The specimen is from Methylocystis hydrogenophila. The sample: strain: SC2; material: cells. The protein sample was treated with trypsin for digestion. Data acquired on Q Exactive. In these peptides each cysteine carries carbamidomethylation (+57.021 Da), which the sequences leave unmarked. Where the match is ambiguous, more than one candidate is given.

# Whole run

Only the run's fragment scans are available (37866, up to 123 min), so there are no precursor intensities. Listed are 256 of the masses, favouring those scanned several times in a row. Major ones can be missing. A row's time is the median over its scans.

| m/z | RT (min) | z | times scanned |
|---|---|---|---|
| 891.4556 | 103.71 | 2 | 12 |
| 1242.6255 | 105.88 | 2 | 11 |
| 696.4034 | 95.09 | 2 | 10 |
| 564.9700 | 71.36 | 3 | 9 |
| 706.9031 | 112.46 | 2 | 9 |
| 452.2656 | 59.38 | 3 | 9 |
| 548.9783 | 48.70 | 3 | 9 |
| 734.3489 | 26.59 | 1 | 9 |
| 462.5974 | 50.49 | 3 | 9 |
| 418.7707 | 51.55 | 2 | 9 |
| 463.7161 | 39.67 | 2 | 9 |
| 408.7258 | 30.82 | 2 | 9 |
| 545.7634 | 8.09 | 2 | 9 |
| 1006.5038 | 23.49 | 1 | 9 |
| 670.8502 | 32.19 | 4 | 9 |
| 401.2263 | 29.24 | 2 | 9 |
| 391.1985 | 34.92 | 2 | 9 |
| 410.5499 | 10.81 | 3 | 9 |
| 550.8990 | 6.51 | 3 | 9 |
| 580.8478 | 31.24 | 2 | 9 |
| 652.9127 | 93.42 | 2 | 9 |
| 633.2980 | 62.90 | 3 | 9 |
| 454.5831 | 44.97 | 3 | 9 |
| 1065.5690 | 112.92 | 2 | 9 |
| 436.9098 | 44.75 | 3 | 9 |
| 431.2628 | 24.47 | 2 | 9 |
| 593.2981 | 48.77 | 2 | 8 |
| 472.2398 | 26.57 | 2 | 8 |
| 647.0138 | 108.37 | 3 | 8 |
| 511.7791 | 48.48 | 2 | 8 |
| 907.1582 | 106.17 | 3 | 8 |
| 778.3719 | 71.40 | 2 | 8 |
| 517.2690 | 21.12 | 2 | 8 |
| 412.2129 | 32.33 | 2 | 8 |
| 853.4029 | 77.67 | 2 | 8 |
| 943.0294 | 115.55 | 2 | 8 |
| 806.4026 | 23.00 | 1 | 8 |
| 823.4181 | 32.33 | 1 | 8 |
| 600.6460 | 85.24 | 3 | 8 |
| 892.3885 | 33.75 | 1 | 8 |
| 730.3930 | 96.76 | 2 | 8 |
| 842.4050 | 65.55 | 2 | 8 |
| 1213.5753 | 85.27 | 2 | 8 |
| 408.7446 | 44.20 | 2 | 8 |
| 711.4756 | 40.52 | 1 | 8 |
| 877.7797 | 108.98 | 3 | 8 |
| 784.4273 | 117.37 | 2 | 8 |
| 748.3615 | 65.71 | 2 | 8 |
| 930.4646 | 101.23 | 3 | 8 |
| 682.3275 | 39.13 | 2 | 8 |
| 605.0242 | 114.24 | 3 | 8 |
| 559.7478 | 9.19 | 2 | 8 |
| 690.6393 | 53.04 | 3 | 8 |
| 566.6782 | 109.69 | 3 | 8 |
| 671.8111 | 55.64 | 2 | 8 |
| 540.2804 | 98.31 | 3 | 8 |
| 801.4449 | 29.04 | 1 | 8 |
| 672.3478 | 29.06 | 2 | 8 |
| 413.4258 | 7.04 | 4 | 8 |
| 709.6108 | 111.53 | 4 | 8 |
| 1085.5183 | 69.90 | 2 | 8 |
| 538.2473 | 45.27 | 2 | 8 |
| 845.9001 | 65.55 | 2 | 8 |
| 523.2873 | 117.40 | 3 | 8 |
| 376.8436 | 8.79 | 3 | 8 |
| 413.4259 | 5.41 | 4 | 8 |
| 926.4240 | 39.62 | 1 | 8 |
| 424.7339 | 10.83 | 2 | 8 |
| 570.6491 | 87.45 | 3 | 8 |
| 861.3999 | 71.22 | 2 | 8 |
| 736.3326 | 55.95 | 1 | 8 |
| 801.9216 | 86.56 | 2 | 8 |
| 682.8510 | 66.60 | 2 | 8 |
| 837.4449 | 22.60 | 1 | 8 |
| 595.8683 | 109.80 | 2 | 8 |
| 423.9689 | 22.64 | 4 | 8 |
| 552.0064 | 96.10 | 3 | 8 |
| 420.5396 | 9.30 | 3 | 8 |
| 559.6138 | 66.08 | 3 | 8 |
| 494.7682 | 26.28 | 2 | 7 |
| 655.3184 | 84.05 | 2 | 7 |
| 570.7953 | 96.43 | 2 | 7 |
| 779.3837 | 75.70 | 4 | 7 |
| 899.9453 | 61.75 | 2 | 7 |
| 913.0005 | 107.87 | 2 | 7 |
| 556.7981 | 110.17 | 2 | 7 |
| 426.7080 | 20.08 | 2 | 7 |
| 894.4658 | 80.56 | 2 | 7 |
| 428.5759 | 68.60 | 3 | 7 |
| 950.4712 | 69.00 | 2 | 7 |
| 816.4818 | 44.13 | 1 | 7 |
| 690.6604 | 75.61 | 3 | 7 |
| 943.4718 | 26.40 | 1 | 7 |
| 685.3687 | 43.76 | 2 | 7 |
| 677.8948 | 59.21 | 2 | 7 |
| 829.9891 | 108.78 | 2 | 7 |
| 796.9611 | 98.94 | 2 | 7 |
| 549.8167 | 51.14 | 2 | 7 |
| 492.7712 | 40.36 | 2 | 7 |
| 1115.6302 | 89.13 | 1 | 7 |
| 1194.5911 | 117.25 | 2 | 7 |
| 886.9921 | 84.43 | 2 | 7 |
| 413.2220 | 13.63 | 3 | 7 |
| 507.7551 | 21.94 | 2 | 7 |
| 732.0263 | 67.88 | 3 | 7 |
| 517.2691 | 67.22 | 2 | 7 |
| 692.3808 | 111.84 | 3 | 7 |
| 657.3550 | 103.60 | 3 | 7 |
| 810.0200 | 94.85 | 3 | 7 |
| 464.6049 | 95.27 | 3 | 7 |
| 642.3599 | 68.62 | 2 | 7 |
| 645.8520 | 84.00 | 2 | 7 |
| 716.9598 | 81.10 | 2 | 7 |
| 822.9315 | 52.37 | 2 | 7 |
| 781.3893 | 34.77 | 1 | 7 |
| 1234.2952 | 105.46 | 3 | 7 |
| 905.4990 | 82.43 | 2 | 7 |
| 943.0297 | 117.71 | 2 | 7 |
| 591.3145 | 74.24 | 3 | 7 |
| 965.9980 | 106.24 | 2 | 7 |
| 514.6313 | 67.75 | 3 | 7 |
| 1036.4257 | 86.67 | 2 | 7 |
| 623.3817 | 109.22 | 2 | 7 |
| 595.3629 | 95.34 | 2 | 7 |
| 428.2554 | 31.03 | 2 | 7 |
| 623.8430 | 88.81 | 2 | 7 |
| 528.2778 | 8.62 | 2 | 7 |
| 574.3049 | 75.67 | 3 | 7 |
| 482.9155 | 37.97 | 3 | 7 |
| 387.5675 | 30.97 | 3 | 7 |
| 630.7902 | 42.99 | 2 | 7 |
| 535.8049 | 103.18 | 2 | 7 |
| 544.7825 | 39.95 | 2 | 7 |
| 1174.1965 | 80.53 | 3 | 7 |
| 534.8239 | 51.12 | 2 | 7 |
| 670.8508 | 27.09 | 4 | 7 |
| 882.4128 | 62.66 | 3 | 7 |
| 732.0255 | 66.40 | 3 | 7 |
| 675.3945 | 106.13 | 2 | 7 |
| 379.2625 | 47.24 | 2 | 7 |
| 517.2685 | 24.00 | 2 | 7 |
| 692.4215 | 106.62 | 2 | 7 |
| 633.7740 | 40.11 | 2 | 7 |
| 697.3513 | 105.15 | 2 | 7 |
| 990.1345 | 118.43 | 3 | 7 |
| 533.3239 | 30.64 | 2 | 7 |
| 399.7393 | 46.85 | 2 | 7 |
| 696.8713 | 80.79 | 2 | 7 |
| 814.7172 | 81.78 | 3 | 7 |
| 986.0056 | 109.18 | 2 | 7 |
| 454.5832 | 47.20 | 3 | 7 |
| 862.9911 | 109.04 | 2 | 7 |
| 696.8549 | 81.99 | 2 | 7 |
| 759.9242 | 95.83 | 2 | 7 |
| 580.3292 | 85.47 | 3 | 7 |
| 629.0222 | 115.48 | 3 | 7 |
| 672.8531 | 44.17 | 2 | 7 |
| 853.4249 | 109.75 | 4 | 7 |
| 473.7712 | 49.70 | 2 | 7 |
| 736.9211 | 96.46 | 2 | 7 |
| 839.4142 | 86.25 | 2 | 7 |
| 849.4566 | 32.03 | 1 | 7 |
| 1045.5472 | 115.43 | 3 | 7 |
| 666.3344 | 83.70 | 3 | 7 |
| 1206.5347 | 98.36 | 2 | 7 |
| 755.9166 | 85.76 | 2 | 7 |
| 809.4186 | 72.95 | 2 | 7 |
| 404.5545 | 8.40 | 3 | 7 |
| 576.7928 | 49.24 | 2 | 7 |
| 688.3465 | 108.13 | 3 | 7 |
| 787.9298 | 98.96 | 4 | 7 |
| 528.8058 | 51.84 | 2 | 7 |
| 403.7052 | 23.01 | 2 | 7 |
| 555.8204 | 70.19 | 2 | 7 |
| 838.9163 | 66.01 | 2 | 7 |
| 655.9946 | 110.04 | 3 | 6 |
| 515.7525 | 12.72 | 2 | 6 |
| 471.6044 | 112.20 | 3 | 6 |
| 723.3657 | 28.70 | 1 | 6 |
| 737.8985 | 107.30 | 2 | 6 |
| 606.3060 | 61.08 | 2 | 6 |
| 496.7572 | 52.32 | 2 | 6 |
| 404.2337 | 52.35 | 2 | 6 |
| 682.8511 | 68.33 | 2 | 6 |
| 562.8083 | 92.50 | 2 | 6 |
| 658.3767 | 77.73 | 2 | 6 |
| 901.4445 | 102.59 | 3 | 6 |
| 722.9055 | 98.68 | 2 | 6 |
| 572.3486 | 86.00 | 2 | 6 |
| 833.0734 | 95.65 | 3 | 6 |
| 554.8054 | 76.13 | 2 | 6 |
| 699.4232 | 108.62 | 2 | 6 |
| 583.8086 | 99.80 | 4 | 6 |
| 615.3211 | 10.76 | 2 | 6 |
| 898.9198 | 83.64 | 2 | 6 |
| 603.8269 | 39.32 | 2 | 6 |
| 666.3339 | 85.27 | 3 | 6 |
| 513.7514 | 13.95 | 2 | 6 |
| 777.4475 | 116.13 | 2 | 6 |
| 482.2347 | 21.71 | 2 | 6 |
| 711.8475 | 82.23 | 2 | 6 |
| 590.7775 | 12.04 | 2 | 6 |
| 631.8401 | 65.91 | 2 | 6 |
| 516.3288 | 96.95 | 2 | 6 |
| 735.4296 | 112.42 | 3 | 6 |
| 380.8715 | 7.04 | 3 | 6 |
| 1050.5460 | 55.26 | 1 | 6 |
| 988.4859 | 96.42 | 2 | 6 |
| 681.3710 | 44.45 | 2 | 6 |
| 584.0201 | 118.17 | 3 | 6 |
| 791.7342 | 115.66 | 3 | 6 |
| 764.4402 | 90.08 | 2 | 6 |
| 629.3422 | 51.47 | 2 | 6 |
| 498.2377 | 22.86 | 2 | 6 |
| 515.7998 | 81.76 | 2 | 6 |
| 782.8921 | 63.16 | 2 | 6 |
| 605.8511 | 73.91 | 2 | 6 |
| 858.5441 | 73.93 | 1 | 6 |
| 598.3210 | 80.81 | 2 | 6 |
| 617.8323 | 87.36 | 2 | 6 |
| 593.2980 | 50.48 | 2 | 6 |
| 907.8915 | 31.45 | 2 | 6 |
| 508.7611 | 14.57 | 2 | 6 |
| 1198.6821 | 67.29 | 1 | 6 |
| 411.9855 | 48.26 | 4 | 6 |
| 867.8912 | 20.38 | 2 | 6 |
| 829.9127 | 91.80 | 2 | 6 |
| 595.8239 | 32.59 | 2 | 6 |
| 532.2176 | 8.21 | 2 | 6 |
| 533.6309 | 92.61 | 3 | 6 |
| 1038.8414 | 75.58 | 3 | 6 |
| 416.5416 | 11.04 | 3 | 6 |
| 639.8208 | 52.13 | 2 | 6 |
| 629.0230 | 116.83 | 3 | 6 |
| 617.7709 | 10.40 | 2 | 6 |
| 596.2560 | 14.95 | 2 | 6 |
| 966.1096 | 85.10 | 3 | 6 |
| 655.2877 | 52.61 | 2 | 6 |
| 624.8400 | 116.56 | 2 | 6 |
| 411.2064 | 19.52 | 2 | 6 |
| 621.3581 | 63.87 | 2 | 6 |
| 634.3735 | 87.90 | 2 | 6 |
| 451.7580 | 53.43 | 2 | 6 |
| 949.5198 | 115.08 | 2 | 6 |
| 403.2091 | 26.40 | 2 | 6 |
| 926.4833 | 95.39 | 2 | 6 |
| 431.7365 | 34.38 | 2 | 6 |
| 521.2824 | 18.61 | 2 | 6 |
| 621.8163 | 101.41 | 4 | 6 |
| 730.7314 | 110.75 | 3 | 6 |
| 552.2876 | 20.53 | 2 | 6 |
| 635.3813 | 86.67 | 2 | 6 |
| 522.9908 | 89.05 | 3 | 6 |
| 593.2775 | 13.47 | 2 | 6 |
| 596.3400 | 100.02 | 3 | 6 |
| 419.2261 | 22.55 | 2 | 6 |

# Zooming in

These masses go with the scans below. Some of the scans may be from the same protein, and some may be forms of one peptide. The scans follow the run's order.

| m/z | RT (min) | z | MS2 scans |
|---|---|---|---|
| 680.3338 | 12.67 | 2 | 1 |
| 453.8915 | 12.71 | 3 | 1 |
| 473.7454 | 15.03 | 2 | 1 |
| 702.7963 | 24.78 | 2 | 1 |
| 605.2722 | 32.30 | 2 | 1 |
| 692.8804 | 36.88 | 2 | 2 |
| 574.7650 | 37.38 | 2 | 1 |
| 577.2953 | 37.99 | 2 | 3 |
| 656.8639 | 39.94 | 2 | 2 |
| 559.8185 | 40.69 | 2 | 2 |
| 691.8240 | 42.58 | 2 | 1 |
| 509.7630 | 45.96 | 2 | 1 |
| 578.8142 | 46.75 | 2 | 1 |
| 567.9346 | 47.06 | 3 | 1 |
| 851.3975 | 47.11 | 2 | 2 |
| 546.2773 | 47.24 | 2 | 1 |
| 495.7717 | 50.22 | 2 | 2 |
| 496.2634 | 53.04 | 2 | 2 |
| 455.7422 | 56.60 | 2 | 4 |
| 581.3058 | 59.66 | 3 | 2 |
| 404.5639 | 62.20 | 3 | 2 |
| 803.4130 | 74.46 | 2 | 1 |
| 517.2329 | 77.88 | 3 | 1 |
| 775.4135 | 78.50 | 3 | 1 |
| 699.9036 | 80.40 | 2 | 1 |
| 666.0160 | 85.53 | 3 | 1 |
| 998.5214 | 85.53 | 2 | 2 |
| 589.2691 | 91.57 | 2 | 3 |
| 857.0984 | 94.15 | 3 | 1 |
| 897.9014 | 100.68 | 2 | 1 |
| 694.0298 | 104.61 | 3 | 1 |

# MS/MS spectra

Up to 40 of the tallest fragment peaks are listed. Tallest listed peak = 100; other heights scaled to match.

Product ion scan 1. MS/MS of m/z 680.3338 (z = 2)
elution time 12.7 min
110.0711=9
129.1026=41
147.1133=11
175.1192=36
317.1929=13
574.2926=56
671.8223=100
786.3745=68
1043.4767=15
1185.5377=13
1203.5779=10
Marked peaks: 671.82: p-17^2 | 786.37: b(7) | 574.29: y(6) | 175.12: y(1) | 1043.48: b(10) | 317.19: y(3)
Possible peptides:
#1 RVNATEDGAEAAR [strong, 90%]
From: Magnesium transporter MgtE (mgtE, A0ABX6EG09, Methylocystis rosea)

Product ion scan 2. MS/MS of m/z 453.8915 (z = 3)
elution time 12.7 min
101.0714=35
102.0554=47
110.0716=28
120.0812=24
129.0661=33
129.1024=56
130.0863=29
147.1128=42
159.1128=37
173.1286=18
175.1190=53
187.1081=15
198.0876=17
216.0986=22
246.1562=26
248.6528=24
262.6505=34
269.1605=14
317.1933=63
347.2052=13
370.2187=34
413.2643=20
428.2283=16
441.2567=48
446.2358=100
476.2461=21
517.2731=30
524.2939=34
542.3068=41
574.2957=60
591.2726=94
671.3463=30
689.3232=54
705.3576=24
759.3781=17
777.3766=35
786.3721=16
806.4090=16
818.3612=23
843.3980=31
The same neutral mass as scan 1, at another charge and at about the same time. Recurring here: scan 1's b(7), y(1), y(3) and y(6).
Marked peaks: 446.24: y(4) | 317.19: y(3) | 574.30: y(6) | 689.32: y(7) | 175.12: y(1) | 441.26: b(4) | 102.06: immonium E | 542.31: b(5) | 101.07: GA-28 internal | 524.29: b(5)-18 | 262.65: b(5)-18^2 | 370.22: b(3) | 129.07: GA internal | 843.40: b(8) | 517.27: y(5) | 671.35: b(6) | 246.16: y(2) | 818.36: y(8) | 413.26: a(4) | 428.23: y(4)-18 | 786.37: b(7)
Possible peptides:
#1 RVNATEDGAEAAR [very strong, 99%]
From: Magnesium transporter MgtE (mgtE, A0ABX6EG09, Methylocystis rosea)

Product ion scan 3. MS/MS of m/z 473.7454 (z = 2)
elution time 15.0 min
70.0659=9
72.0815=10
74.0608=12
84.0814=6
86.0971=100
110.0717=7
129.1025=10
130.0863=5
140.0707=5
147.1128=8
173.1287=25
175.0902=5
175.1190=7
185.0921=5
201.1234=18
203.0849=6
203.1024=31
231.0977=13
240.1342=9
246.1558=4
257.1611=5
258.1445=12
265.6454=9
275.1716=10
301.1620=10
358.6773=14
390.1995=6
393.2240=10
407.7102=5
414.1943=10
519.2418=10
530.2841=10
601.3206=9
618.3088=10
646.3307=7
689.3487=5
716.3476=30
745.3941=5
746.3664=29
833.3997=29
Marked peaks: 86.10: immonium L/I | 833.40: y(8) | 746.37: y(7) | 173.13: a(2) | 201.12: b(2) | 258.14: b(3) | 275.17: y(2) | 72.08: immonium V | 618.31: y(5) | 129.10: y(1)-18 | 519.24: y(4) | 240.13: b(3)-18 | 147.11: y(1) | 84.08: immonium K-17 | 390.20: y(3) | 257.16: y(2)-18 | 689.35: y(6) | 130.09: y(1)-17
Possible peptides:
#1 LSGAVEDQK [very strong, 99%]
From: Cobaltochelatase subunit CobT (cobT, A0ABX6EI89, Methylocystis rosea)

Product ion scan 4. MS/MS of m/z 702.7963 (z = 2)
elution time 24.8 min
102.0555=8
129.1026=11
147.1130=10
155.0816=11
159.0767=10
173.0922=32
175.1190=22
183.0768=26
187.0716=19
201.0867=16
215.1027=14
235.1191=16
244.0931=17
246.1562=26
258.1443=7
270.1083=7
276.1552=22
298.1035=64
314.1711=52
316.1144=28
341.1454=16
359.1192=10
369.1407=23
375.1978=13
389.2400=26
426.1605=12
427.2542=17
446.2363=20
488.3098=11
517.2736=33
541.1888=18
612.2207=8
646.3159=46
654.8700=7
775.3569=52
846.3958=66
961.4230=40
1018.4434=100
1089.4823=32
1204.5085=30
Marked peaks: 1018.44: y(10) | 846.40: y(8) | 298.10: b(3)-18 | 775.36: y(7) | 646.32: y(6) | 961.42: y(9) | 517.27: y(5) | 1089.48: y(11) | 173.09: a(2) | 1204.51: y(12) | 316.11: b(3) | 246.16: y(2) | 183.08: b(2)-18 | 369.14: b(4)-18 | 175.12: y(1) | 446.24: y(4) | 187.07: AD internal | 541.19: b(6)-18 | 244.09: DAG internal | 201.09: b(2) | 375.20: y(3) | 426.16: b(5)-18 | 359.12: DAGD internal | 159.08: AD-28 internal | 102.06: a(1) | 612.22: b(7)-18
Possible peptides:
#1 EADAGDAEEAAEAR [very strong, 99%]
From: Cobaltochelatase subunit CobT (cobT, A0ABX6EI89, Methylocystis rosea)

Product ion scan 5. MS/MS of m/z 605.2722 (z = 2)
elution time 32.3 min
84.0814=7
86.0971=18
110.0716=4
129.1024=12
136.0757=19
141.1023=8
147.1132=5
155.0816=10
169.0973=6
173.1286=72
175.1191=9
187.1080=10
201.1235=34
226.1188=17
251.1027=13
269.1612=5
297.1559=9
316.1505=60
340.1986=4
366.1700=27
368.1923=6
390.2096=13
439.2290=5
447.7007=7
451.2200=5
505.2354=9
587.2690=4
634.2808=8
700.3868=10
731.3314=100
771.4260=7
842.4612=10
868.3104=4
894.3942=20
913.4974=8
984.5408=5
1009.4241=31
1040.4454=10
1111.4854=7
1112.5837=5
Marked peaks: 731.33: y(7) | 173.13: a(2) | 316.15: b(3) | 201.12: b(2) | 1009.42: y(9) | 366.17: y(7)^2 | 894.39: y(8) | 136.08: immonium Y | 86.10: immonium L/I | 390.21: y(4) | 505.24: y(5) | 175.12: y(1) | 634.28: y(6) | 447.70: y(8)^2
Possible peptides:
#1 SLDYPEDSAGR [very strong, 99%]
From: Magnesium transporter MgtE (mgtE, A0ABX6EG09, Methylocystis rosea)

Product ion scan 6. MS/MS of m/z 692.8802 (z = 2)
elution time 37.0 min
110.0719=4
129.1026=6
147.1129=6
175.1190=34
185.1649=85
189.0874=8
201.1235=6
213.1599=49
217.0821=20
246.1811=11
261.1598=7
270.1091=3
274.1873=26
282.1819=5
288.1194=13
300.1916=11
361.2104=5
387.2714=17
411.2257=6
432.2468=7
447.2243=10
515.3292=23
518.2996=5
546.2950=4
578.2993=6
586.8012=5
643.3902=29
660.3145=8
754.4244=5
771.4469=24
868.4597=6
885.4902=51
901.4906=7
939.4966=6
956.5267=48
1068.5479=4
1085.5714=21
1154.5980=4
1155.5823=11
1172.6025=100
Marked peaks: 1172.60: y(10) | 185.16: a(2) | 885.49: y(7) | 213.16: b(2) | 956.53: y(8) | 175.12: y(1) | 643.39: y(5) | 274.19: y(2) | 771.45: y(6) | 515.33: y(4) | 1085.57: y(9) | 217.08: SE internal | 387.27: y(3) | 288.12: SEA internal | 300.19: b(3) | 1155.58: y(10)-17 | 189.09: SE-28 internal | 201.12: LS internal | 411.23: b(4)-18 | 939.50: y(8)-17 | 868.46: y(7)-17 | 586.80: y(10)^2 | 282.18: b(3)-18 | 754.42: y(6)-17 | 1154.60: y(10)-18 | 1068.55: y(9)-17 | 270.11: SEA-18 internal
Possible peptides:
#1 VLSEANQQQIVR [very strong, 99%]
From: Protein HflC (hflC, A0ABX6EMV3, Methylocystis rosea)

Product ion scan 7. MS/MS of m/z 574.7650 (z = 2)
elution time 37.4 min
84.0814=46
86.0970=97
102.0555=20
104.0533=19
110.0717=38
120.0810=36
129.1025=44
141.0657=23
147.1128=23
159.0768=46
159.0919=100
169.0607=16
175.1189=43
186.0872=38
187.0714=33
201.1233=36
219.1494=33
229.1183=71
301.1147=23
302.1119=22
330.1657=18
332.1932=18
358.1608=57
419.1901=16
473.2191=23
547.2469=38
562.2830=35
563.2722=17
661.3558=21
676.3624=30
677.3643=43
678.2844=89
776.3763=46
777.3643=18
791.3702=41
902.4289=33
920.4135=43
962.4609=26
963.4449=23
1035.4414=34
Marked peaks: 86.10: immonium L/I | 678.28: y(5) | 229.12: b(2) | 358.16: b(3) | 175.12: y(1) | 920.41: y(7) | 791.37: y(6) | 547.25: y(4) | 201.12: a(2) | 1035.44: y(8) | 102.06: immonium E | 104.05: immonium M | 330.17: a(3) | 419.19: y(3)
Possible peptides:
#1 LDEIMQEDR [very strong, 99%]
From: Magnesium transporter MgtE (mgtE, A0ABX6EG09, Methylocystis rosea)

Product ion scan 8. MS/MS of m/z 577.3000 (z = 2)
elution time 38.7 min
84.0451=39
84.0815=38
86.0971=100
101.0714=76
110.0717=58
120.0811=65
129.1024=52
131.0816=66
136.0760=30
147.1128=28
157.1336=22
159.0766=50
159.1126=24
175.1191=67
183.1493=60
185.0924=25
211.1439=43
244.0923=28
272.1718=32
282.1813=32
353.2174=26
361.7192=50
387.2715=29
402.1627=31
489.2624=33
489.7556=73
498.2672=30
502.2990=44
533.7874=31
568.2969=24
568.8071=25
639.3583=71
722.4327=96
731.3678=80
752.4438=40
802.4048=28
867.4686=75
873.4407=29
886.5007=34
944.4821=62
Marked peaks: 86.10: immonium L/I | 101.07: immonium Q | 867.47: y(7) | 489.76: y(8)-17^2 | 639.36: y(5) | 175.12: y(1) | 131.08: a(2) | 110.07: immonium H | 159.08: b(2) | 502.30: y(4) | 752.44: y(6) | 84.05: immonium Q-17 | 489.26: y(8)-18^2 | 533.79: y(9)^2 | 402.16: b(4) | 498.27: y(8)^2 | 387.27: y(3) | 244.09: QD internal | 568.30: p-18^2
Possible peptides:
#1 SAQDLHDLVR [very strong, 99%]
From: Methionyl-tRNA formyltransferase (fmt, A0ABX6ELD3, Methylocystis rosea)

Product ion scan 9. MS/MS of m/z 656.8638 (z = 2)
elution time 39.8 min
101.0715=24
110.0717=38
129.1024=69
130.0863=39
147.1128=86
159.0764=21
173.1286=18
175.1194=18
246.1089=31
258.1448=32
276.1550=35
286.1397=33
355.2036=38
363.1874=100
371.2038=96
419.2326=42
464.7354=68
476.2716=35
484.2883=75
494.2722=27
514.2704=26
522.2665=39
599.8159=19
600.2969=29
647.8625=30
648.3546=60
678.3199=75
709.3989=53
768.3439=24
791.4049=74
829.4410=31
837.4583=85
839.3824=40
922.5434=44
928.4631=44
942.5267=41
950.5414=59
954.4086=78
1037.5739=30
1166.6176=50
Marked peaks: 363.19: y(3) | 371.20: b(3) | 147.11: y(1) | 837.46: b(7) | 484.29: b(4) | 129.10: y(1)-18 | 648.35: p-17^2 | 950.54: b(8) | 709.40: b(6) | 1166.62: b(10) | 922.54: a(8) | 419.23: b(7)^2 | 942.53: y(8) | 130.09: y(1)-17 | 355.20: b(6)^2 | 276.16: y(2) | 476.27: y(4) | 258.14: y(2)-18 | 829.44: y(7) | 1037.57: b(9) | 647.86: p-18^2 | 101.07: immonium Q
Possible peptides:
#1 RVDLPQQISEK [very strong, 99%]
From: Protein HflC (hflC, A0ABX6EMV3, Methylocystis rosea)

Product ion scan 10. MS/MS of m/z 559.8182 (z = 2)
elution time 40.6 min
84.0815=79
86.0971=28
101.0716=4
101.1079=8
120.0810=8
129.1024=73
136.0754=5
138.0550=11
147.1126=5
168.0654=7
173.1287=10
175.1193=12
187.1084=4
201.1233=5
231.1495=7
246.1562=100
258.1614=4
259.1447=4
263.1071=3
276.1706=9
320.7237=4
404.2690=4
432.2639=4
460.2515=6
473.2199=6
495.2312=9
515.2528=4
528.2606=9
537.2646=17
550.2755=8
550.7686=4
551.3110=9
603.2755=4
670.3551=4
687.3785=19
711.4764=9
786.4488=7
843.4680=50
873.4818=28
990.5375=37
Marked peaks: 246.16: y(2) | 84.08: immonium K-17 | 843.47: y(8) | 990.54: y(9) | 873.48: b(8) | 687.38: y(6) | 175.12: y(1) | 276.17: b(2) | 551.31: p-17^2 | 101.11: a(1) | 120.08: immonium F | 786.45: y(7) | 460.25: y(4) | 404.27: a(4) | 258.16: b(2)-18 | 670.36: y(6)-17 | 432.26: b(4) | 259.14: b(2)-17 | 101.07: immonium Q
Possible peptides:
#1 KFGVQVVDAR [very strong, 99%]
From: Protein HflC (hflC, A0ABX6EMV3, Methylocystis rosea)

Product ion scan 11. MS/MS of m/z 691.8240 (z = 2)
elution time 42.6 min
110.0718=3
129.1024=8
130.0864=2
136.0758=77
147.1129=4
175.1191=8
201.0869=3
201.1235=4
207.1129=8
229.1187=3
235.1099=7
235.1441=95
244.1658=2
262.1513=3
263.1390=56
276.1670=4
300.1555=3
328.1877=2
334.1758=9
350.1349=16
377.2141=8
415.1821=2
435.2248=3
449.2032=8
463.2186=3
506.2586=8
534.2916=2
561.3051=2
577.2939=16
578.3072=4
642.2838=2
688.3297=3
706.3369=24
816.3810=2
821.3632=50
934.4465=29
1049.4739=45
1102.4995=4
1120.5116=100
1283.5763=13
Marked peaks: 1120.51: y(10) | 235.14: a(2) | 136.08: immonium Y | 263.14: b(2) | 821.36: y(7) | 1049.47: y(9) | 934.45: y(8) | 706.34: y(6) | 350.13: YAD internal | 577.29: y(5) | 1283.58: y(11) | 334.18: b(3) | 377.21: y(3) | 449.20: b(4) | 506.26: y(4) | 175.12: y(1) | 207.11: YA-28 internal | 235.11: YA internal | 1102.50: y(10)-18 | 201.12: DL-28 internal | 276.17: y(2) | 463.22: YADL internal | 300.16: ADL internal | 229.12: DL internal | 201.09: EA internal | 688.33: y(6)-18 | 415.18: ADLD internal
Possible peptides:
#1 VYADLDEAETTR [very strong, 99%]
From: Pantothenate kinase (coaA, A0ABX6EJZ6, Methylocystis rosea)

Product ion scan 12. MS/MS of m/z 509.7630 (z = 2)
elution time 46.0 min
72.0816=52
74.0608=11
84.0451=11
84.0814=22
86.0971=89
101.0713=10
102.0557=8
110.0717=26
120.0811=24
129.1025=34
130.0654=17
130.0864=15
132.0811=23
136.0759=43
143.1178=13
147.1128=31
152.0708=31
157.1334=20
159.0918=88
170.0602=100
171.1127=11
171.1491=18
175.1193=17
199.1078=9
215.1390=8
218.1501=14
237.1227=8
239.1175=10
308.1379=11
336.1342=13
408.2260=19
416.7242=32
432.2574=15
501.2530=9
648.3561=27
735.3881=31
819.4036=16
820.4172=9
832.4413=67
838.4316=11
Marked peaks: 86.10: immonium L/I | 159.09: immonium W | 832.44: y(8) | 129.10: y(1)-18 | 416.72: y(8)^2 | 147.11: y(1) | 735.39: y(7) | 648.36: y(6) | 84.08: immonium K-17 | 130.09: y(1)-17 | 218.15: y(2) | 84.05: immonium E-18 | 74.06: immonium T | 501.25: p-17^2 | 102.06: immonium E
Possible peptides:
#1 WPSTESIAK [very strong, 99%]
From: Helix-turn-helix transcriptional regulator (F7D13_08920, A0ABX6EH98, Methylocystis rosea)

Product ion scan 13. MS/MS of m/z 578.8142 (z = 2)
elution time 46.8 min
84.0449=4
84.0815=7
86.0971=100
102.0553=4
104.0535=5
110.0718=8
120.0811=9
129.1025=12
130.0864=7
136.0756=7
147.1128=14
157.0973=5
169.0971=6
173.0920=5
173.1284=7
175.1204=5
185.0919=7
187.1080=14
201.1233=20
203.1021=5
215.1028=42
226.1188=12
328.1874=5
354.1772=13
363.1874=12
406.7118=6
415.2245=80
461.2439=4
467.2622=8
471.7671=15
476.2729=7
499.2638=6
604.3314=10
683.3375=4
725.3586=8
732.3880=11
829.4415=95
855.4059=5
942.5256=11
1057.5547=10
Relative to scan 9, this peptide measures about 156.10 Da lighter. Shared peaks include that scan's y(1), y(3), y(4), y(7) and y(8). Shifted by that mass: that scan's b(3) to 215.10 (b(2) here), b(4) to 328.19 (b(3) here).
Marked peaks: 86.10: immonium L/I | 829.44: y(7) | 415.22: y(7)^2 | 215.10: b(2) | 201.12: IS internal | 471.77: y(8)^2 | 187.11: a(2) | 147.11: y(1) | 354.18: PQQ internal | 363.19: y(3) | 129.10: y(1)-18 | 226.12: PQ internal | 732.39: y(6) | 942.53: y(8) | 604.33: y(5) | 1057.55: y(9) | 467.26: LPQQ internal | 476.27: y(4) | 173.13: IS-28 internal | 130.09: y(1)-17 | 84.08: immonium K-17 | 406.71: y(7)-17^2 | 328.19: b(3) | 683.34: PQQISE internal | 84.04: immonium E-18 | 102.06: immonium E
Possible peptides:
#1 VDLPQQISEK [very strong, 99%]
From: Protein HflC (hflC, A0ABX6EMV3, Methylocystis rosea)

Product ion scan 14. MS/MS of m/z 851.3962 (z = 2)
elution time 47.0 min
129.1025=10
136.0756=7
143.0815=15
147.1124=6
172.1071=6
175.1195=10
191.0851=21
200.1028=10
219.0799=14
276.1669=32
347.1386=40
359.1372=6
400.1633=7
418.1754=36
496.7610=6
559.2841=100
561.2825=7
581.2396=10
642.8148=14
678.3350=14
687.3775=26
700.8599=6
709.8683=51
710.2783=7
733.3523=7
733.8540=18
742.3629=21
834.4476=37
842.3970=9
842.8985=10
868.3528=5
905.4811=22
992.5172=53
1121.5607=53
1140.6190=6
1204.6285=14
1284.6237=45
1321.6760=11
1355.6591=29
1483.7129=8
Marked peaks: 559.28: y(5) | 1121.56: y(10) | 992.52: y(9) | 1284.62: y(11) | 347.14: b(3) | 834.45: y(7) | 418.18: b(4) | 276.17: y(2) | 1355.66: y(12) | 687.38: y(6) | 905.48: y(8) | 191.09: a(2) | 742.36: y(13)^2 | 733.85: y(13)-17^2 | 678.34: y(12)^2 | 219.08: b(2) | 642.81: y(11)^2 | 842.90: p-18^2 M+1 | 175.12: y(1) | 581.24: b(5) | 200.10: QA internal | 842.40: p-18^2 | 1483.71: y(13) | 733.35: y(13)-18^2 | 400.16: b(4)-18 | 561.28: y(10)^2 | 710.28: b(6) | 136.08: immonium Y | 496.76: y(9)^2 | 172.11: QA-28 internal | 868.35: b(8)
Possible peptides:
#1 SMQAYESAFKPGETR [very strong, 99%]
From: Protein HflC (hflC, A0ABX6EMV3, Methylocystis rosea)

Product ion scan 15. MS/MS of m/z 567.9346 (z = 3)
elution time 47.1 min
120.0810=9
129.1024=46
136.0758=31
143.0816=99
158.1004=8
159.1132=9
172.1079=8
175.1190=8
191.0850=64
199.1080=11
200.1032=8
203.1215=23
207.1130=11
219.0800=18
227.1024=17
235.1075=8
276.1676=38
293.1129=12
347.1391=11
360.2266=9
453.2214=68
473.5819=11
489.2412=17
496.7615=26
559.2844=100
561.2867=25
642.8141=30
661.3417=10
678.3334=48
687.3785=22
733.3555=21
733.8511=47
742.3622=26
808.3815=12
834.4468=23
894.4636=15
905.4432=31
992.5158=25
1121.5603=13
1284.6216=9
The same neutral mass as scan 14, at another charge and at about the same time. Shared peaks include scan 14's y(9), y(9)^2, y(10), y(10)^2, y(11), y(11)^2, y(12)^2 and y(13)^2.
Marked peaks: 559.28: y(5) | 191.09: a(2) | 678.33: y(12)^2 | 733.85: y(13)-17^2 | 276.17: y(2) | 136.08: immonium Y | 642.81: y(11)^2 | 742.36: y(13)^2 | 496.76: y(9)^2 | 561.29: y(10)^2 | 992.52: y(9) | 834.45: y(7) | 687.38: y(6) | 733.36: y(13)-18^2 | 219.08: b(2) | 1121.56: y(10) | 293.11: YE internal | 347.14: b(3) | 207.11: AY-28 internal | 120.08: immonium F | 1284.62: y(11) | 175.12: y(1) | 200.10: QA internal | 172.11: QA-28 internal | 235.11: AY internal
Possible peptides:
#1 SMQAYESAFKPGETR [very strong, 99%]
From: Protein HflC (hflC, A0ABX6EMV3, Methylocystis rosea)

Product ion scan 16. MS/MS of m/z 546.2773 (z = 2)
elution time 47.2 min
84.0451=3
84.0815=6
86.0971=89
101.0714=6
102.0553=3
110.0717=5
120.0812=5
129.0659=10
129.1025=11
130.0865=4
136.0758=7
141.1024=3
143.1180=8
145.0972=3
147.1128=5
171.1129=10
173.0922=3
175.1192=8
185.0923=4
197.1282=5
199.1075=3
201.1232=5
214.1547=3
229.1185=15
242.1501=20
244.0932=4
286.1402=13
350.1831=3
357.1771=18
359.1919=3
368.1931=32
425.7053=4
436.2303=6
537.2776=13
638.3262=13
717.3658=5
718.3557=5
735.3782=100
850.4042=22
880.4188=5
Marked peaks: 735.38: y(6) | 86.10: immonium L/I | 368.19: y(6)^2 | 850.40: y(7) | 242.15: b(3) | 357.18: b(4) | 229.12: LD internal | 537.28: y(4) | 286.14: GLD internal | 638.33: y(5) | 129.07: b(2) | 171.11: GL internal | 175.12: y(1) | 143.12: GL-28 internal | 101.07: a(2) | 436.23: y(3) | 120.08: immonium F | 718.36: y(6)-17 | 717.37: y(6)-18 | 201.12: LD-28 internal | 425.71: y(7)^2 | 359.19: y(6)-18^2 | 199.11: PT internal | 214.15: a(3)
Possible peptides:
#1 AGLDPTTFNR [very strong, 99%]
From: Helix-turn-helix transcriptional regulator (F7D13_08920, A0ABX6EH98, Methylocystis rosea)

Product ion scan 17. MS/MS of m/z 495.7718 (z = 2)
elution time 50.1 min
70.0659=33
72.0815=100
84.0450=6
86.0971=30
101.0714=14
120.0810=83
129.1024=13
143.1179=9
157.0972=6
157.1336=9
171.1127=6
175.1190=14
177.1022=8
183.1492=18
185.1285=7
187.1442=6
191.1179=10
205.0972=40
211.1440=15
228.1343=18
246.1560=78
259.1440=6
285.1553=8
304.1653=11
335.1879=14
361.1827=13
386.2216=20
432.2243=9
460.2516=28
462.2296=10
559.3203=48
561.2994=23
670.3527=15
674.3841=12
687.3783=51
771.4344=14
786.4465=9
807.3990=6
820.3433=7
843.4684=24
Against scan 10, the neutral mass is about 128.09 Da lighter. Recurring here: scan 10's y(1), y(2), y(4), y(6), y(7) and y(8). Moved by the same mass: scan 10's b(4) to 304.17 (b(3) here).
Marked peaks: 72.08: immonium V | 120.08: immonium F | 246.16: y(2) | 687.38: y(6) | 559.32: y(5) | 205.10: b(2) | 460.25: y(4) | 843.47: y(8) | 228.13: VQ internal | 670.35: y(6)-17 | 101.07: immonium Q | 175.12: y(1) | 335.19: y(6)-18^2 | 129.10: GV-28 internal | 361.18: y(3) | 304.17: b(3) | 432.22: b(4) | 786.45: y(7) | 177.10: a(2) | 285.16: GVQ internal | 157.10: GV internal | 84.05: immonium Q-17
Possible peptides:
#1 FGVQVVDAR [very strong, 99%]
From: Protein HflC (hflC, A0ABX6EMV3, Methylocystis rosea)

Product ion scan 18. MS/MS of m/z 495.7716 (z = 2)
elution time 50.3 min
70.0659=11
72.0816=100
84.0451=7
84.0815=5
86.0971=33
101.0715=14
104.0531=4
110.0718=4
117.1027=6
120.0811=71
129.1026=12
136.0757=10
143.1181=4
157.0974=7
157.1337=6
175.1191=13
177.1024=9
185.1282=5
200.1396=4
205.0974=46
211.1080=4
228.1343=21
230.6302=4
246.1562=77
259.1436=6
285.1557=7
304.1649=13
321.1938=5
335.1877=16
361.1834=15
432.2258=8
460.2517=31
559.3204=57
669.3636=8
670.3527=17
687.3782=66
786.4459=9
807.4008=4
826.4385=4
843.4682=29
The same precursor as scan 17 and at about the same time. Shared peaks include that scan's y(1), y(2), y(3), y(4), y(5), y(6), y(7) and y(8).
Marked peaks: 72.08: immonium V | 246.16: y(2) | 120.08: immonium F | 687.38: y(6) | 559.32: y(5) | 205.10: b(2) | 460.25: y(4) | 843.47: y(8) | 228.13: VQ internal | 670.35: y(6)-17 | 335.19: y(6)-18^2 | 361.18: y(3) | 101.07: immonium Q | 175.12: y(1) | 304.16: b(3) | 129.10: GV-28 internal | 786.45: y(7) | 177.10: a(2) | 432.23: b(4) | 669.36: y(6)-18 | 84.05: immonium Q-17 | 285.16: GVQ internal | 157.10: GV internal | 826.44: y(8)-17 | 200.14: VQ-28 internal | 230.63: y(4)^2
Possible peptides:
#1 FGVQVVDAR [very strong, 99%]
From: Protein HflC (hflC, A0ABX6EMV3, Methylocystis rosea)

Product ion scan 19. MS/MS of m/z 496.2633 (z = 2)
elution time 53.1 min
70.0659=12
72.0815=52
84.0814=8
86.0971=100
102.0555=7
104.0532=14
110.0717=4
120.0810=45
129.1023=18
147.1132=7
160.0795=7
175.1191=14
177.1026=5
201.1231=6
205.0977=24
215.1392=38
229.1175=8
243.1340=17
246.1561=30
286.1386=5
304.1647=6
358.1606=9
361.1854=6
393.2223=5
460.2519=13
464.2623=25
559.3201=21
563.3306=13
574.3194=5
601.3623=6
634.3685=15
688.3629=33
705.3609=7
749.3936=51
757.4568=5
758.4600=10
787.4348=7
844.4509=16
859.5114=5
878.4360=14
Against scan 17, this peptide measures about 0.98 Da heavier. The peaks in common include that scan's b(2), b(3), y(1), y(2), y(3), y(4) and y(5). Shifted by that mass: that scan's y(6) to 688.36, y(7) to 787.43, y(8) to 844.45.
Marked peaks: 72.08: immonium V | 120.08: immonium F | 688.36: y(6) | 246.16: y(2) | 205.10: b(2) | 559.32: y(5) | 844.45: y(8) | 175.12: y(1) | 460.25: y(4) | 787.43: y(7) | 304.16: b(3) | 361.19: y(3) | 177.10: a(2) | 286.14: GVQ[Deamidated] internal
Possible peptides:
#1 FGVQ[Deamidated]VVDAR [very strong, 99%]
From: Protein HflC (hflC, A0ABX6EMV3, Methylocystis rosea)

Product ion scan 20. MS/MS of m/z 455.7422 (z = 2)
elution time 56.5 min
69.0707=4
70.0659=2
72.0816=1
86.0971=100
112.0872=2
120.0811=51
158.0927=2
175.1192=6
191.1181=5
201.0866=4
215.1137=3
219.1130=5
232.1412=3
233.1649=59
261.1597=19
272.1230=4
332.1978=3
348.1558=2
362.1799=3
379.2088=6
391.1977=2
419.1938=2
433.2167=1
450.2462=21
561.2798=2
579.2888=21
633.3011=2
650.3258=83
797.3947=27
Marked peaks: 86.10: immonium L/I | 650.33: y(6) | 233.16: a(2) | 120.08: immonium F | 797.39: y(7) | 450.25: y(4) | 579.29: y(5) | 261.16: b(2) | 379.21: y(3) | 175.12: y(1) | 219.11: FA internal | 191.12: FA-28 internal | 201.09: AE internal | 272.12: AEA internal | 232.14: y(2) | 332.20: b(3) | 362.18: y(3)-17 | 215.11: y(2)-17 | 561.28: y(5)-18 | 633.30: y(6)-17 | 158.09: y(1)-17 | 419.19: FAEA internal | 348.16: FAE internal | 112.09: immonium R-17 | 433.22: y(4)-17
Possible peptides:
#1 IFAEAFGR [very strong, 99%]
From: Protein HflC (hflC, A0ABX6EMV3, Methylocystis rosea)

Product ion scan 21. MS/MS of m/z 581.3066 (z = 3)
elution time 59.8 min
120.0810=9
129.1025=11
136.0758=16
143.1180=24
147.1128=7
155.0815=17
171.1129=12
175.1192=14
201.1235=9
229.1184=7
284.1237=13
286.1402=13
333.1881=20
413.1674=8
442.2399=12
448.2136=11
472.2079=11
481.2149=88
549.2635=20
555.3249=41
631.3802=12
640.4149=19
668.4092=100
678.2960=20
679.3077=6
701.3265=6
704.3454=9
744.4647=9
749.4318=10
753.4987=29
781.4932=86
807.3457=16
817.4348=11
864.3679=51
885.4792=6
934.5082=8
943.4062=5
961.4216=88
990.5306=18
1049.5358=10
Marked peaks: 668.41: b(6) | 481.21: y(9)^2 | 961.42: y(9) | 781.49: b(7) | 864.37: y(8) | 555.32: b(5) | 753.50: a(7) | 333.19: y(3) | 549.26: y(5) | 640.41: a(6) | 155.08: PG internal | 807.35: y(7) | 175.12: y(1) | 284.12: PGE internal | 442.24: b(4) | 472.21: y(9)-18^2 | 448.21: y(4) | 201.12: VE-28 internal | 413.17: PGEE internal | 229.12: VE internal | 943.41: y(9)-18
Possible peptides:
#1 GRVEIILPGEETDASR [very strong, 99%]
From: DUF4175 domain-containing protein (EHO51_14690, A0A3G8MAM7, Methylocystis rosea)
Further peaks fit a co-eluting peptide: AVDMLTQAAIK, charge 2, m/z 580.82; its peaks: 147.11: y(1) | 171.11: b(2) | 286.14: b(3) | 631.38: y(6) | 744.46: y(7) | 990.53: y(9)

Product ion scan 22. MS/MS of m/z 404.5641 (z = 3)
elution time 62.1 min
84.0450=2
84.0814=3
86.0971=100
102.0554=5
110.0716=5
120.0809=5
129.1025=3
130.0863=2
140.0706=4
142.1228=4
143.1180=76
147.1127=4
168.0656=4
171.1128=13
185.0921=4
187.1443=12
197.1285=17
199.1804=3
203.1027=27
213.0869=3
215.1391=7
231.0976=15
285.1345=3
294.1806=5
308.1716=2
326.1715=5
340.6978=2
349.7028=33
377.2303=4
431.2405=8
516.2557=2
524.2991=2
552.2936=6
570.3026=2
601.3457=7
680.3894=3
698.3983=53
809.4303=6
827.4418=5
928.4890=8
Marked peaks: 86.10: immonium L/I | 143.12: a(2) | 698.40: y(6) | 349.70: y(6)^2 | 203.10: TE-28 internal | 197.13: IT-18 internal | 231.10: TE internal | 171.11: b(2) | 187.14: IT-28 internal | 928.49: y(8) | 431.24: y(3) | 215.14: IT internal | 601.35: y(5) | 552.29: PGLHF internal | 809.43: y(7)-18 | 294.18: y(2) | 827.44: y(7) | 120.08: immonium F | 110.07: immonium H | 102.06: immonium E | 147.11: y(1) | 285.13: HF internal | 84.08: immonium K-17 | 129.10: y(1)-18 | 213.09: TE-18 internal | 308.17: GLH internal | 84.05: immonium E-18 | 130.09: y(1)-17
Possible peptides:
#1 GLITEPGLHFK [very strong, 99%]
From: Protein HflC (hflC, A0ABX6EMV3, Methylocystis rosea)

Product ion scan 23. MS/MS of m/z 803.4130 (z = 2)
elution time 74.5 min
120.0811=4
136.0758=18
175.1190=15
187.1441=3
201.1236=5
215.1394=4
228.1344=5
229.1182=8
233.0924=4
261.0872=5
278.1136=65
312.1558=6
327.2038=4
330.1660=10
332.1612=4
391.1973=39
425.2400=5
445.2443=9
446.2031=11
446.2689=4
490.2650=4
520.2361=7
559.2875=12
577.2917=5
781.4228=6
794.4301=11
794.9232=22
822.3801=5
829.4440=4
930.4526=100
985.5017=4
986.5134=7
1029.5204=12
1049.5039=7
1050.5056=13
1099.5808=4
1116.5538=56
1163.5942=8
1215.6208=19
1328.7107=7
Marked peaks: 930.45: y(8) | 278.11: b(2) | 1116.55: y(10) | 391.20: b(3) | 1215.62: b(11) | 136.08: immonium Y | 175.12: y(1) | 1029.52: y(9) | 559.29: b(5)-18 | 520.24: y(4) | 1328.71: y(12) | 261.09: b(2)-17 | 228.13: NL internal | 327.20: NLV internal | 490.27: b(4)
Possible peptides:
#1 YNLVSVPVVDESER [strong, 90%]
From: Magnesium transporter MgtE (mgtE, A0ABX6EG09, Methylocystis rosea)

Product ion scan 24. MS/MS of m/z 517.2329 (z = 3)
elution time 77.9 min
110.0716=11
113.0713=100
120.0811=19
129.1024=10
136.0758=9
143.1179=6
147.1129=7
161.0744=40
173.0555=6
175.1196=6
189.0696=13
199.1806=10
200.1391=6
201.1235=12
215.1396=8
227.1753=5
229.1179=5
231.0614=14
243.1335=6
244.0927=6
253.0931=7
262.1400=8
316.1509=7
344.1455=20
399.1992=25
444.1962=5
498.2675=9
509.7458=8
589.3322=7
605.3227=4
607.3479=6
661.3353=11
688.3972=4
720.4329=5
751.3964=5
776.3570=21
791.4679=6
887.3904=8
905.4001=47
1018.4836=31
Marked peaks: 905.40: y(7) | 161.07: a(2) | 1018.48: y(8) | 399.20: y(3) | 776.36: y(6) | 344.15: DDI internal | 231.06: DD internal | 189.07: b(2) | 201.12: DI-28 internal | 110.07: immonium H | 661.34: y(5) | 199.18: II-28 internal | 129.10: y(1)-18 | 498.27: y(4) | 136.08: immonium Y | 887.39: y(7)-18 | 262.14: y(2) | 215.14: IE-28 internal | 509.75: y(8)^2 | 147.11: y(1) | 253.09: HD internal | 243.13: IE internal | 229.12: DI internal | 444.20: y(7)-18^2 | 227.18: II internal
Possible peptides:
#1 GMDDIIEDYVHDK [very strong, 99%]
From: Succinate dehydrogenase hydrophobic membrane anchor subunit (sdhD, A0ABX6EGN9, Methylocystis rosea)

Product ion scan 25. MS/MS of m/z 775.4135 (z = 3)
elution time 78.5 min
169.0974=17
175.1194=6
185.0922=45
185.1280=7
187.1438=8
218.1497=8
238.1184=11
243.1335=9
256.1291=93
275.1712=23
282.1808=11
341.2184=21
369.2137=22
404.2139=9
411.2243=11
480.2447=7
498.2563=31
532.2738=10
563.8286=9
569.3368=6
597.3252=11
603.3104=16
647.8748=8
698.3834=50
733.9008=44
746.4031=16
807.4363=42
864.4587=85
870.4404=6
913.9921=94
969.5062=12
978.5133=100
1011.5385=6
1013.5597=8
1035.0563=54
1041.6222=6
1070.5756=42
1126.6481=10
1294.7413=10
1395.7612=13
Marked peaks: none
Possible peptides: unassigned

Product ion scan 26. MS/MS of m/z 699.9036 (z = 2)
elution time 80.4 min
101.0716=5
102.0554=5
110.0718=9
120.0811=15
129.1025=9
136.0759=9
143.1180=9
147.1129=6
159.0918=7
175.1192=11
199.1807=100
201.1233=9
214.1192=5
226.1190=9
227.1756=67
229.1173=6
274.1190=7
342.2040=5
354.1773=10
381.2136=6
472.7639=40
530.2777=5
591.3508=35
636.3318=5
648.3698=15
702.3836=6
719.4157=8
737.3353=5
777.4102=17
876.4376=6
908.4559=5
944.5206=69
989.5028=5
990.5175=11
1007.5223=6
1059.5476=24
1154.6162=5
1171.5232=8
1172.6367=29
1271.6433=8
Marked peaks: 199.18: a(2) | 944.52: y(8) | 227.18: b(2) | 472.76: y(8)^2 | 591.35: y(5) | 1172.64: y(10) | 1059.55: y(9) | 120.08: immonium F | 354.18: PQQ internal | 226.12: PQ internal | 201.12: LS internal | 129.10: y(1)-18 | 719.42: y(6) | 229.12: ID internal | 381.21: y(3) | 147.11: y(1) | 702.38: y(6)-17 | 342.20: IID internal | 1154.62: y(10)-18 | 101.07: immonium Q | 530.28: y(9)^2
Possible peptides:
#1 IIIDPQQPLSFK [very strong, 99%]
From: Cobaltochelatase subunit CobT (cobT, A0ABX6EI89, Methylocystis rosea)

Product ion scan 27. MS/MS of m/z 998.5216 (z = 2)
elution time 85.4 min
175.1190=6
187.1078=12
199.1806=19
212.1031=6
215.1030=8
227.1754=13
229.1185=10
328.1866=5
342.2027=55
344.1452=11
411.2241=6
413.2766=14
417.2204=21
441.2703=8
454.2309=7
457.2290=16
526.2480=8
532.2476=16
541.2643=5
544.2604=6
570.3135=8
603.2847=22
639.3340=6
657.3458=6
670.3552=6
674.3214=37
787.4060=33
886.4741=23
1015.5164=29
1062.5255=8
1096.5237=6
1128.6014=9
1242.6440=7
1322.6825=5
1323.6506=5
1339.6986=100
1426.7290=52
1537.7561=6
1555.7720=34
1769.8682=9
Marked peaks: 1339.70: y(12) | 342.20: b(3) | 1426.73: y(13) | 674.32: y(6) | 1555.77: y(14) | 787.41: y(7) | 1015.52: y(9) | 886.47: y(8) | 603.28: y(5) | 417.22: y(3) | 199.18: a(2) | 532.25: y(4) | 457.23: LDVE internal | 413.28: a(4) | 227.18: b(2) | 187.11: DV-28 internal | 344.15: DVE internal | 229.12: LD internal | 1128.60: y(10) | 1769.87: y(16) | 570.31: b(5) | 441.27: b(4) | 215.10: DV internal | 1242.64: y(11) | 454.23: PNLE internal | 670.36: y(12)^2 | 175.12: y(1) | 1537.76: y(14)-18 | 212.10: PN internal | 639.33: b(6)-18 | 657.35: b(6) | 328.19: LDV internal
Possible peptides:
#1 ILDVESPNLEVLAADNQR [very strong, 99%]
From: Protein HflC (hflC, A0ABX6EMV3, Methylocystis rosea)

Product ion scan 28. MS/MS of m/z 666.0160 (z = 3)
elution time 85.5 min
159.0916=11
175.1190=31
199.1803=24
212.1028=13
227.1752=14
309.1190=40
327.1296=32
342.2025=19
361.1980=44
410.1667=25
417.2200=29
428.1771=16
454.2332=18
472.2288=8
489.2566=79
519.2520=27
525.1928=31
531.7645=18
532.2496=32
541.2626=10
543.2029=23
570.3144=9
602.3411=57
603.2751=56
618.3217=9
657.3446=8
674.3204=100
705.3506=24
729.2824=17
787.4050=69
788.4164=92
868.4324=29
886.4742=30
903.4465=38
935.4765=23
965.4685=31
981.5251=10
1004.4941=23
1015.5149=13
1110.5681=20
The same neutral mass as scan 27, at another charge and at about the same time. Recurring here: scan 27's b(6), y(1), y(3), y(4), y(6), y(7), y(8) and y(9).
Marked peaks: 674.32: y(6) | 787.41: y(7) | 532.25: y(4) | 175.12: y(1) | 886.47: y(8) | 868.43: b(8) | 417.22: y(3) | 199.18: a(2) | 705.35: y(13)-17^2 | 1110.57: b(10) | 342.20: b(3) | 428.18: ESPN internal | 227.18: b(2) | 1015.51: y(9) | 212.10: PN internal | 981.53: b(9) | 570.31: b(5) | 657.34: b(6)
Possible peptides:
#1 ILDVESPNLEVLAADNQR [very strong, 99%]
From: Protein HflC (hflC, A0ABX6EMV3, Methylocystis rosea)
Further peaks fit a co-eluting peptide: FLLHYNFPPYSVGETGR, charge 3, m/z 666.33; its peaks: 519.25: y(5) | 618.32: y(6) | 935.48: b(7) | 965.47: y(9)

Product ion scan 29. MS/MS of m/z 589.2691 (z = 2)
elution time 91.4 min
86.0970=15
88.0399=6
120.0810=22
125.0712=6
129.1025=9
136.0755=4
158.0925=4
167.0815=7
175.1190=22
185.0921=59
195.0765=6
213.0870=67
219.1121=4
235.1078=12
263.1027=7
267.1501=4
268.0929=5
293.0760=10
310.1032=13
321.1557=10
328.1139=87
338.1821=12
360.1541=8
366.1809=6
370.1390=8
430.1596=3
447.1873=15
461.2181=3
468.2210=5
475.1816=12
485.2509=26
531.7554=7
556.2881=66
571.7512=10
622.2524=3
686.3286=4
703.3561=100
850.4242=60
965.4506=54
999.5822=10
Marked peaks: 703.36: y(5) | 328.11: b(3) | 213.09: b(2) | 556.29: y(4) | 850.42: y(6) | 185.09: a(2) | 965.45: y(7) | 485.25: y(3) | 175.12: y(1) | 120.08: immonium F | 447.19: a(4) | 310.10: b(3)-18 | 235.11: DF-28 internal | 338.18: y(2) | 475.18: b(4) | 321.16: y(2)-17 | 360.15: PDF internal | 263.10: DF internal | 531.76: y(8)^2 | 88.04: a(1) | 195.08: b(2)-18 | 366.18: FFA internal | 468.22: y(3)-17 | 686.33: y(5)-17 | 219.11: FA internal | 136.08: immonium Y | 158.09: y(1)-17 | 622.25: b(5)
Possible peptides:
#1 DPDFFAFYR [very strong, 99%]
From: Protein HflC (hflC, A0ABX6EMV3, Methylocystis rosea)

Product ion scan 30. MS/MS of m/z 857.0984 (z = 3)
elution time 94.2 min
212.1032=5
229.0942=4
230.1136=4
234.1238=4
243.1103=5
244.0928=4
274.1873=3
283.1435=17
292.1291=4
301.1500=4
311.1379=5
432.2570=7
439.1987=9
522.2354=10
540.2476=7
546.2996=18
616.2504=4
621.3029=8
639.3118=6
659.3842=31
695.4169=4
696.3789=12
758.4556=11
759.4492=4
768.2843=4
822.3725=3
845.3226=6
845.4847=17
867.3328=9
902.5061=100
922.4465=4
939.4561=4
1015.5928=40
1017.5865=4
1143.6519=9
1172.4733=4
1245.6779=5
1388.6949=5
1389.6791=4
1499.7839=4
Marked peaks: 902.51: y(9) | 1015.59: y(10) | 659.38: y(6) | 546.30: y(5) | 283.14: a(2) | 845.48: y(8) | 758.46: y(7) | 522.24: b(4)-18 | 1143.65: y(11) | 439.20: b(3) | 621.30: b(5)-18 | 540.25: b(4) | 432.26: y(4) | 639.31: b(5) | 212.10: QT-18 internal | 243.11: NQ internal | 311.14: b(2) | 292.13: YQ internal | 939.46: b(8) | 230.11: QT internal | 301.15: VNS internal | 229.09: NN internal | 1499.78: y(15) | 822.37: b(7)-18 | 274.19: y(2)
Possible peptides:
#1 FYQTVNSVMGANNQLGSVLNSAVR [very strong, 99%]
From: Protein HflC (hflC, A0ABX6EMV3, Methylocystis rosea)

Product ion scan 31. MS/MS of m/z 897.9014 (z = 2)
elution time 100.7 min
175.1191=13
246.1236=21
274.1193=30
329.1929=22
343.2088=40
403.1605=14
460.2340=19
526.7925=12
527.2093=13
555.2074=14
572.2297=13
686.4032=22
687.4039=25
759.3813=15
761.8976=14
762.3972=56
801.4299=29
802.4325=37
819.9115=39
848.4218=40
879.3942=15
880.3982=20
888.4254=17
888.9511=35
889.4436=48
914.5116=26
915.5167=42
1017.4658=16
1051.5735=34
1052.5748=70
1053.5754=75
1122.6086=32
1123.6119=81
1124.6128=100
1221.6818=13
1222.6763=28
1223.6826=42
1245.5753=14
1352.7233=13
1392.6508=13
Marked peaks: 343.21: y(3) | 274.12: b(2) | 246.12: a(2) | 888.43: y(8) | 1017.47: y(9) | 759.38: y(7) | 1245.58: y(11) | 403.16: b(3) | 175.12: y(1) | 1392.65: y(12)
Possible peptides:
#1 SWEFDIEEGMLDPAR [weak, 50%]
#2 SWEFDLEEGMLDPAR [weak, 50%]
From: Cobaltochelatase subunit CobT (cobT, A0ABX6EI89, Methylocystis rosea)

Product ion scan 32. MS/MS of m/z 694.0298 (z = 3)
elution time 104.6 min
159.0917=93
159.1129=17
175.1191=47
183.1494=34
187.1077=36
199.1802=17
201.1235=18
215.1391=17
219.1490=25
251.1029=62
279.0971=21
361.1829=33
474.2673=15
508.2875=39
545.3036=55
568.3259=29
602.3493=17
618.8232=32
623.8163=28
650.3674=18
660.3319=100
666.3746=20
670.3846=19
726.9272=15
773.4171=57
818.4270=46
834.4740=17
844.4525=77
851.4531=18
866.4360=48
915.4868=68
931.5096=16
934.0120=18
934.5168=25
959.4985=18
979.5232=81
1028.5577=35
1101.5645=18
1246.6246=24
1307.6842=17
Marked peaks: 660.33: y(6) | 159.09: immonium W | 979.52: b(9) | 844.45: y(8) | 915.49: y(9) | 773.42: y(7) | 545.30: y(5) | 866.44: b(8) | 175.12: y(1) | 361.18: y(3) | 618.82: b(11)^2 | 1101.56: y(10) | 851.45: b(16)-18^2 | 215.14: LT internal | 1307.68: b(12) | 474.27: y(4)
Possible peptides:
#1 SDILTHAQIWAAIDALGER [very strong, 98%]
From: Helix-turn-helix transcriptional regulator (F7D13_08920, A0ABX6EH98, Methylocystis rosea)

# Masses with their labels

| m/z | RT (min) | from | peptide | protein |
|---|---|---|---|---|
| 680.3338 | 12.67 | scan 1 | RVNATEDGAEAAR | mgtE |
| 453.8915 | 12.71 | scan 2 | RVNATEDGAEAAR | mgtE |
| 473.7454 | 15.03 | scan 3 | LSGAVEDQK | cobT |
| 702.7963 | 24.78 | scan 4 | EADAGDAEEAAEAR | cobT |
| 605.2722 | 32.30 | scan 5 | SLDYPEDSAGR | mgtE |
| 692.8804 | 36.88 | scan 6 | VLSEANQQQIVR | hflC |
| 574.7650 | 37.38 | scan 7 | LDEIMQEDR | mgtE |
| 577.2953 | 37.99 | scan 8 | SAQDLHDLVR | fmt |
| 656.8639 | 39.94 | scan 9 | RVDLPQQISEK | hflC |
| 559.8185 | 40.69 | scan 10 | KFGVQVVDAR | hflC |
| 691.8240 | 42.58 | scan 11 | VYADLDEAETTR | coaA |
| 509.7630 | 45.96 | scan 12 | WPSTESIAK | Helix-turn-helix transcriptional regulator (A0ABX6EH98) |
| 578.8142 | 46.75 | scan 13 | VDLPQQISEK | hflC |
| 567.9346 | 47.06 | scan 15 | SMQAYESAFKPGETR | hflC |
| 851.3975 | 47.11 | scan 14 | SMQAYESAFKPGETR | hflC |
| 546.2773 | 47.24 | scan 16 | AGLDPTTFNR | Helix-turn-helix transcriptional regulator (A0ABX6EH98) |
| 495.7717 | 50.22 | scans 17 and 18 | FGVQVVDAR | hflC |
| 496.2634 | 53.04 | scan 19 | FGVQ[Deamidated]VVDAR | hflC |
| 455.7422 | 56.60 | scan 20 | IFAEAFGR | hflC |
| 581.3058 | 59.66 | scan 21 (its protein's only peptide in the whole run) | GRVEIILPGEETDASR | DUF4175 domain-containing protein (A0A3G8MAM7) (rests on one peptide) |
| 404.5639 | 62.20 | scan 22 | GLITEPGLHFK | hflC |
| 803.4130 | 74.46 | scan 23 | YNLVSVPVVDESER | mgtE |
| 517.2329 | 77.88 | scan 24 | GMDDIIEDYVHDK | sdhD |
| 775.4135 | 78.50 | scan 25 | no label | - |
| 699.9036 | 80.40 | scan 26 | IIIDPQQPLSFK | cobT |
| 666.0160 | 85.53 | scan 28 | ILDVESPNLEVLAADNQR | hflC |
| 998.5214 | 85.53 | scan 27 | ILDVESPNLEVLAADNQR | hflC |
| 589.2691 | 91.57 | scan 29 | DPDFFAFYR | hflC |
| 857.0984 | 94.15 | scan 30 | FYQTVNSVMGANNQLGSVLNSAVR | hflC |
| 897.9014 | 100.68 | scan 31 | SWEFDIEEGMLDPAR (I or L uncertain) | cobT |
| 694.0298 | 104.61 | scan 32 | SDILTHAQIWAAIDALGER | Helix-turn-helix transcriptional regulator (A0ABX6EH98) |

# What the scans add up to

- Scans 1, 2, 5, 7 and 23: 4 peptides of Magnesium transporter MgtE (mgtE, A0ABX6EG09, Methylocystis rosea). These scans cover residues 145-155, 219-227, 229-241 and 246-259 of its 470 residues.
- Scans 3, 4, 26 and 31: 4 peptides of Cobaltochelatase subunit CobT (cobT, A0ABX6EI89, Methylocystis rosea). These scans cover residues 197-205, 289-302, 374-388 and 392-403 of its 640 residues.
- Scans 6, 9, 10, 13, 14, 15, 17, 18, 19, 20, 22, 27, 28, 29 and 30: 11 peptides of Protein HflC (hflC, A0ABX6EMV3, Methylocystis rosea). These scans cover residues 46-56, 70-87, 104-127, 129-140, 160-169, 172-182 and 242-273 of its 308 residues.
- Scans 12, 16 and 32: 3 peptides of Helix-turn-helix transcriptional regulator (F7D13_08920, A0ABX6EH98, Methylocystis rosea). These scans cover residues 2-20, 32-41 and 53-61 of its 214 residues.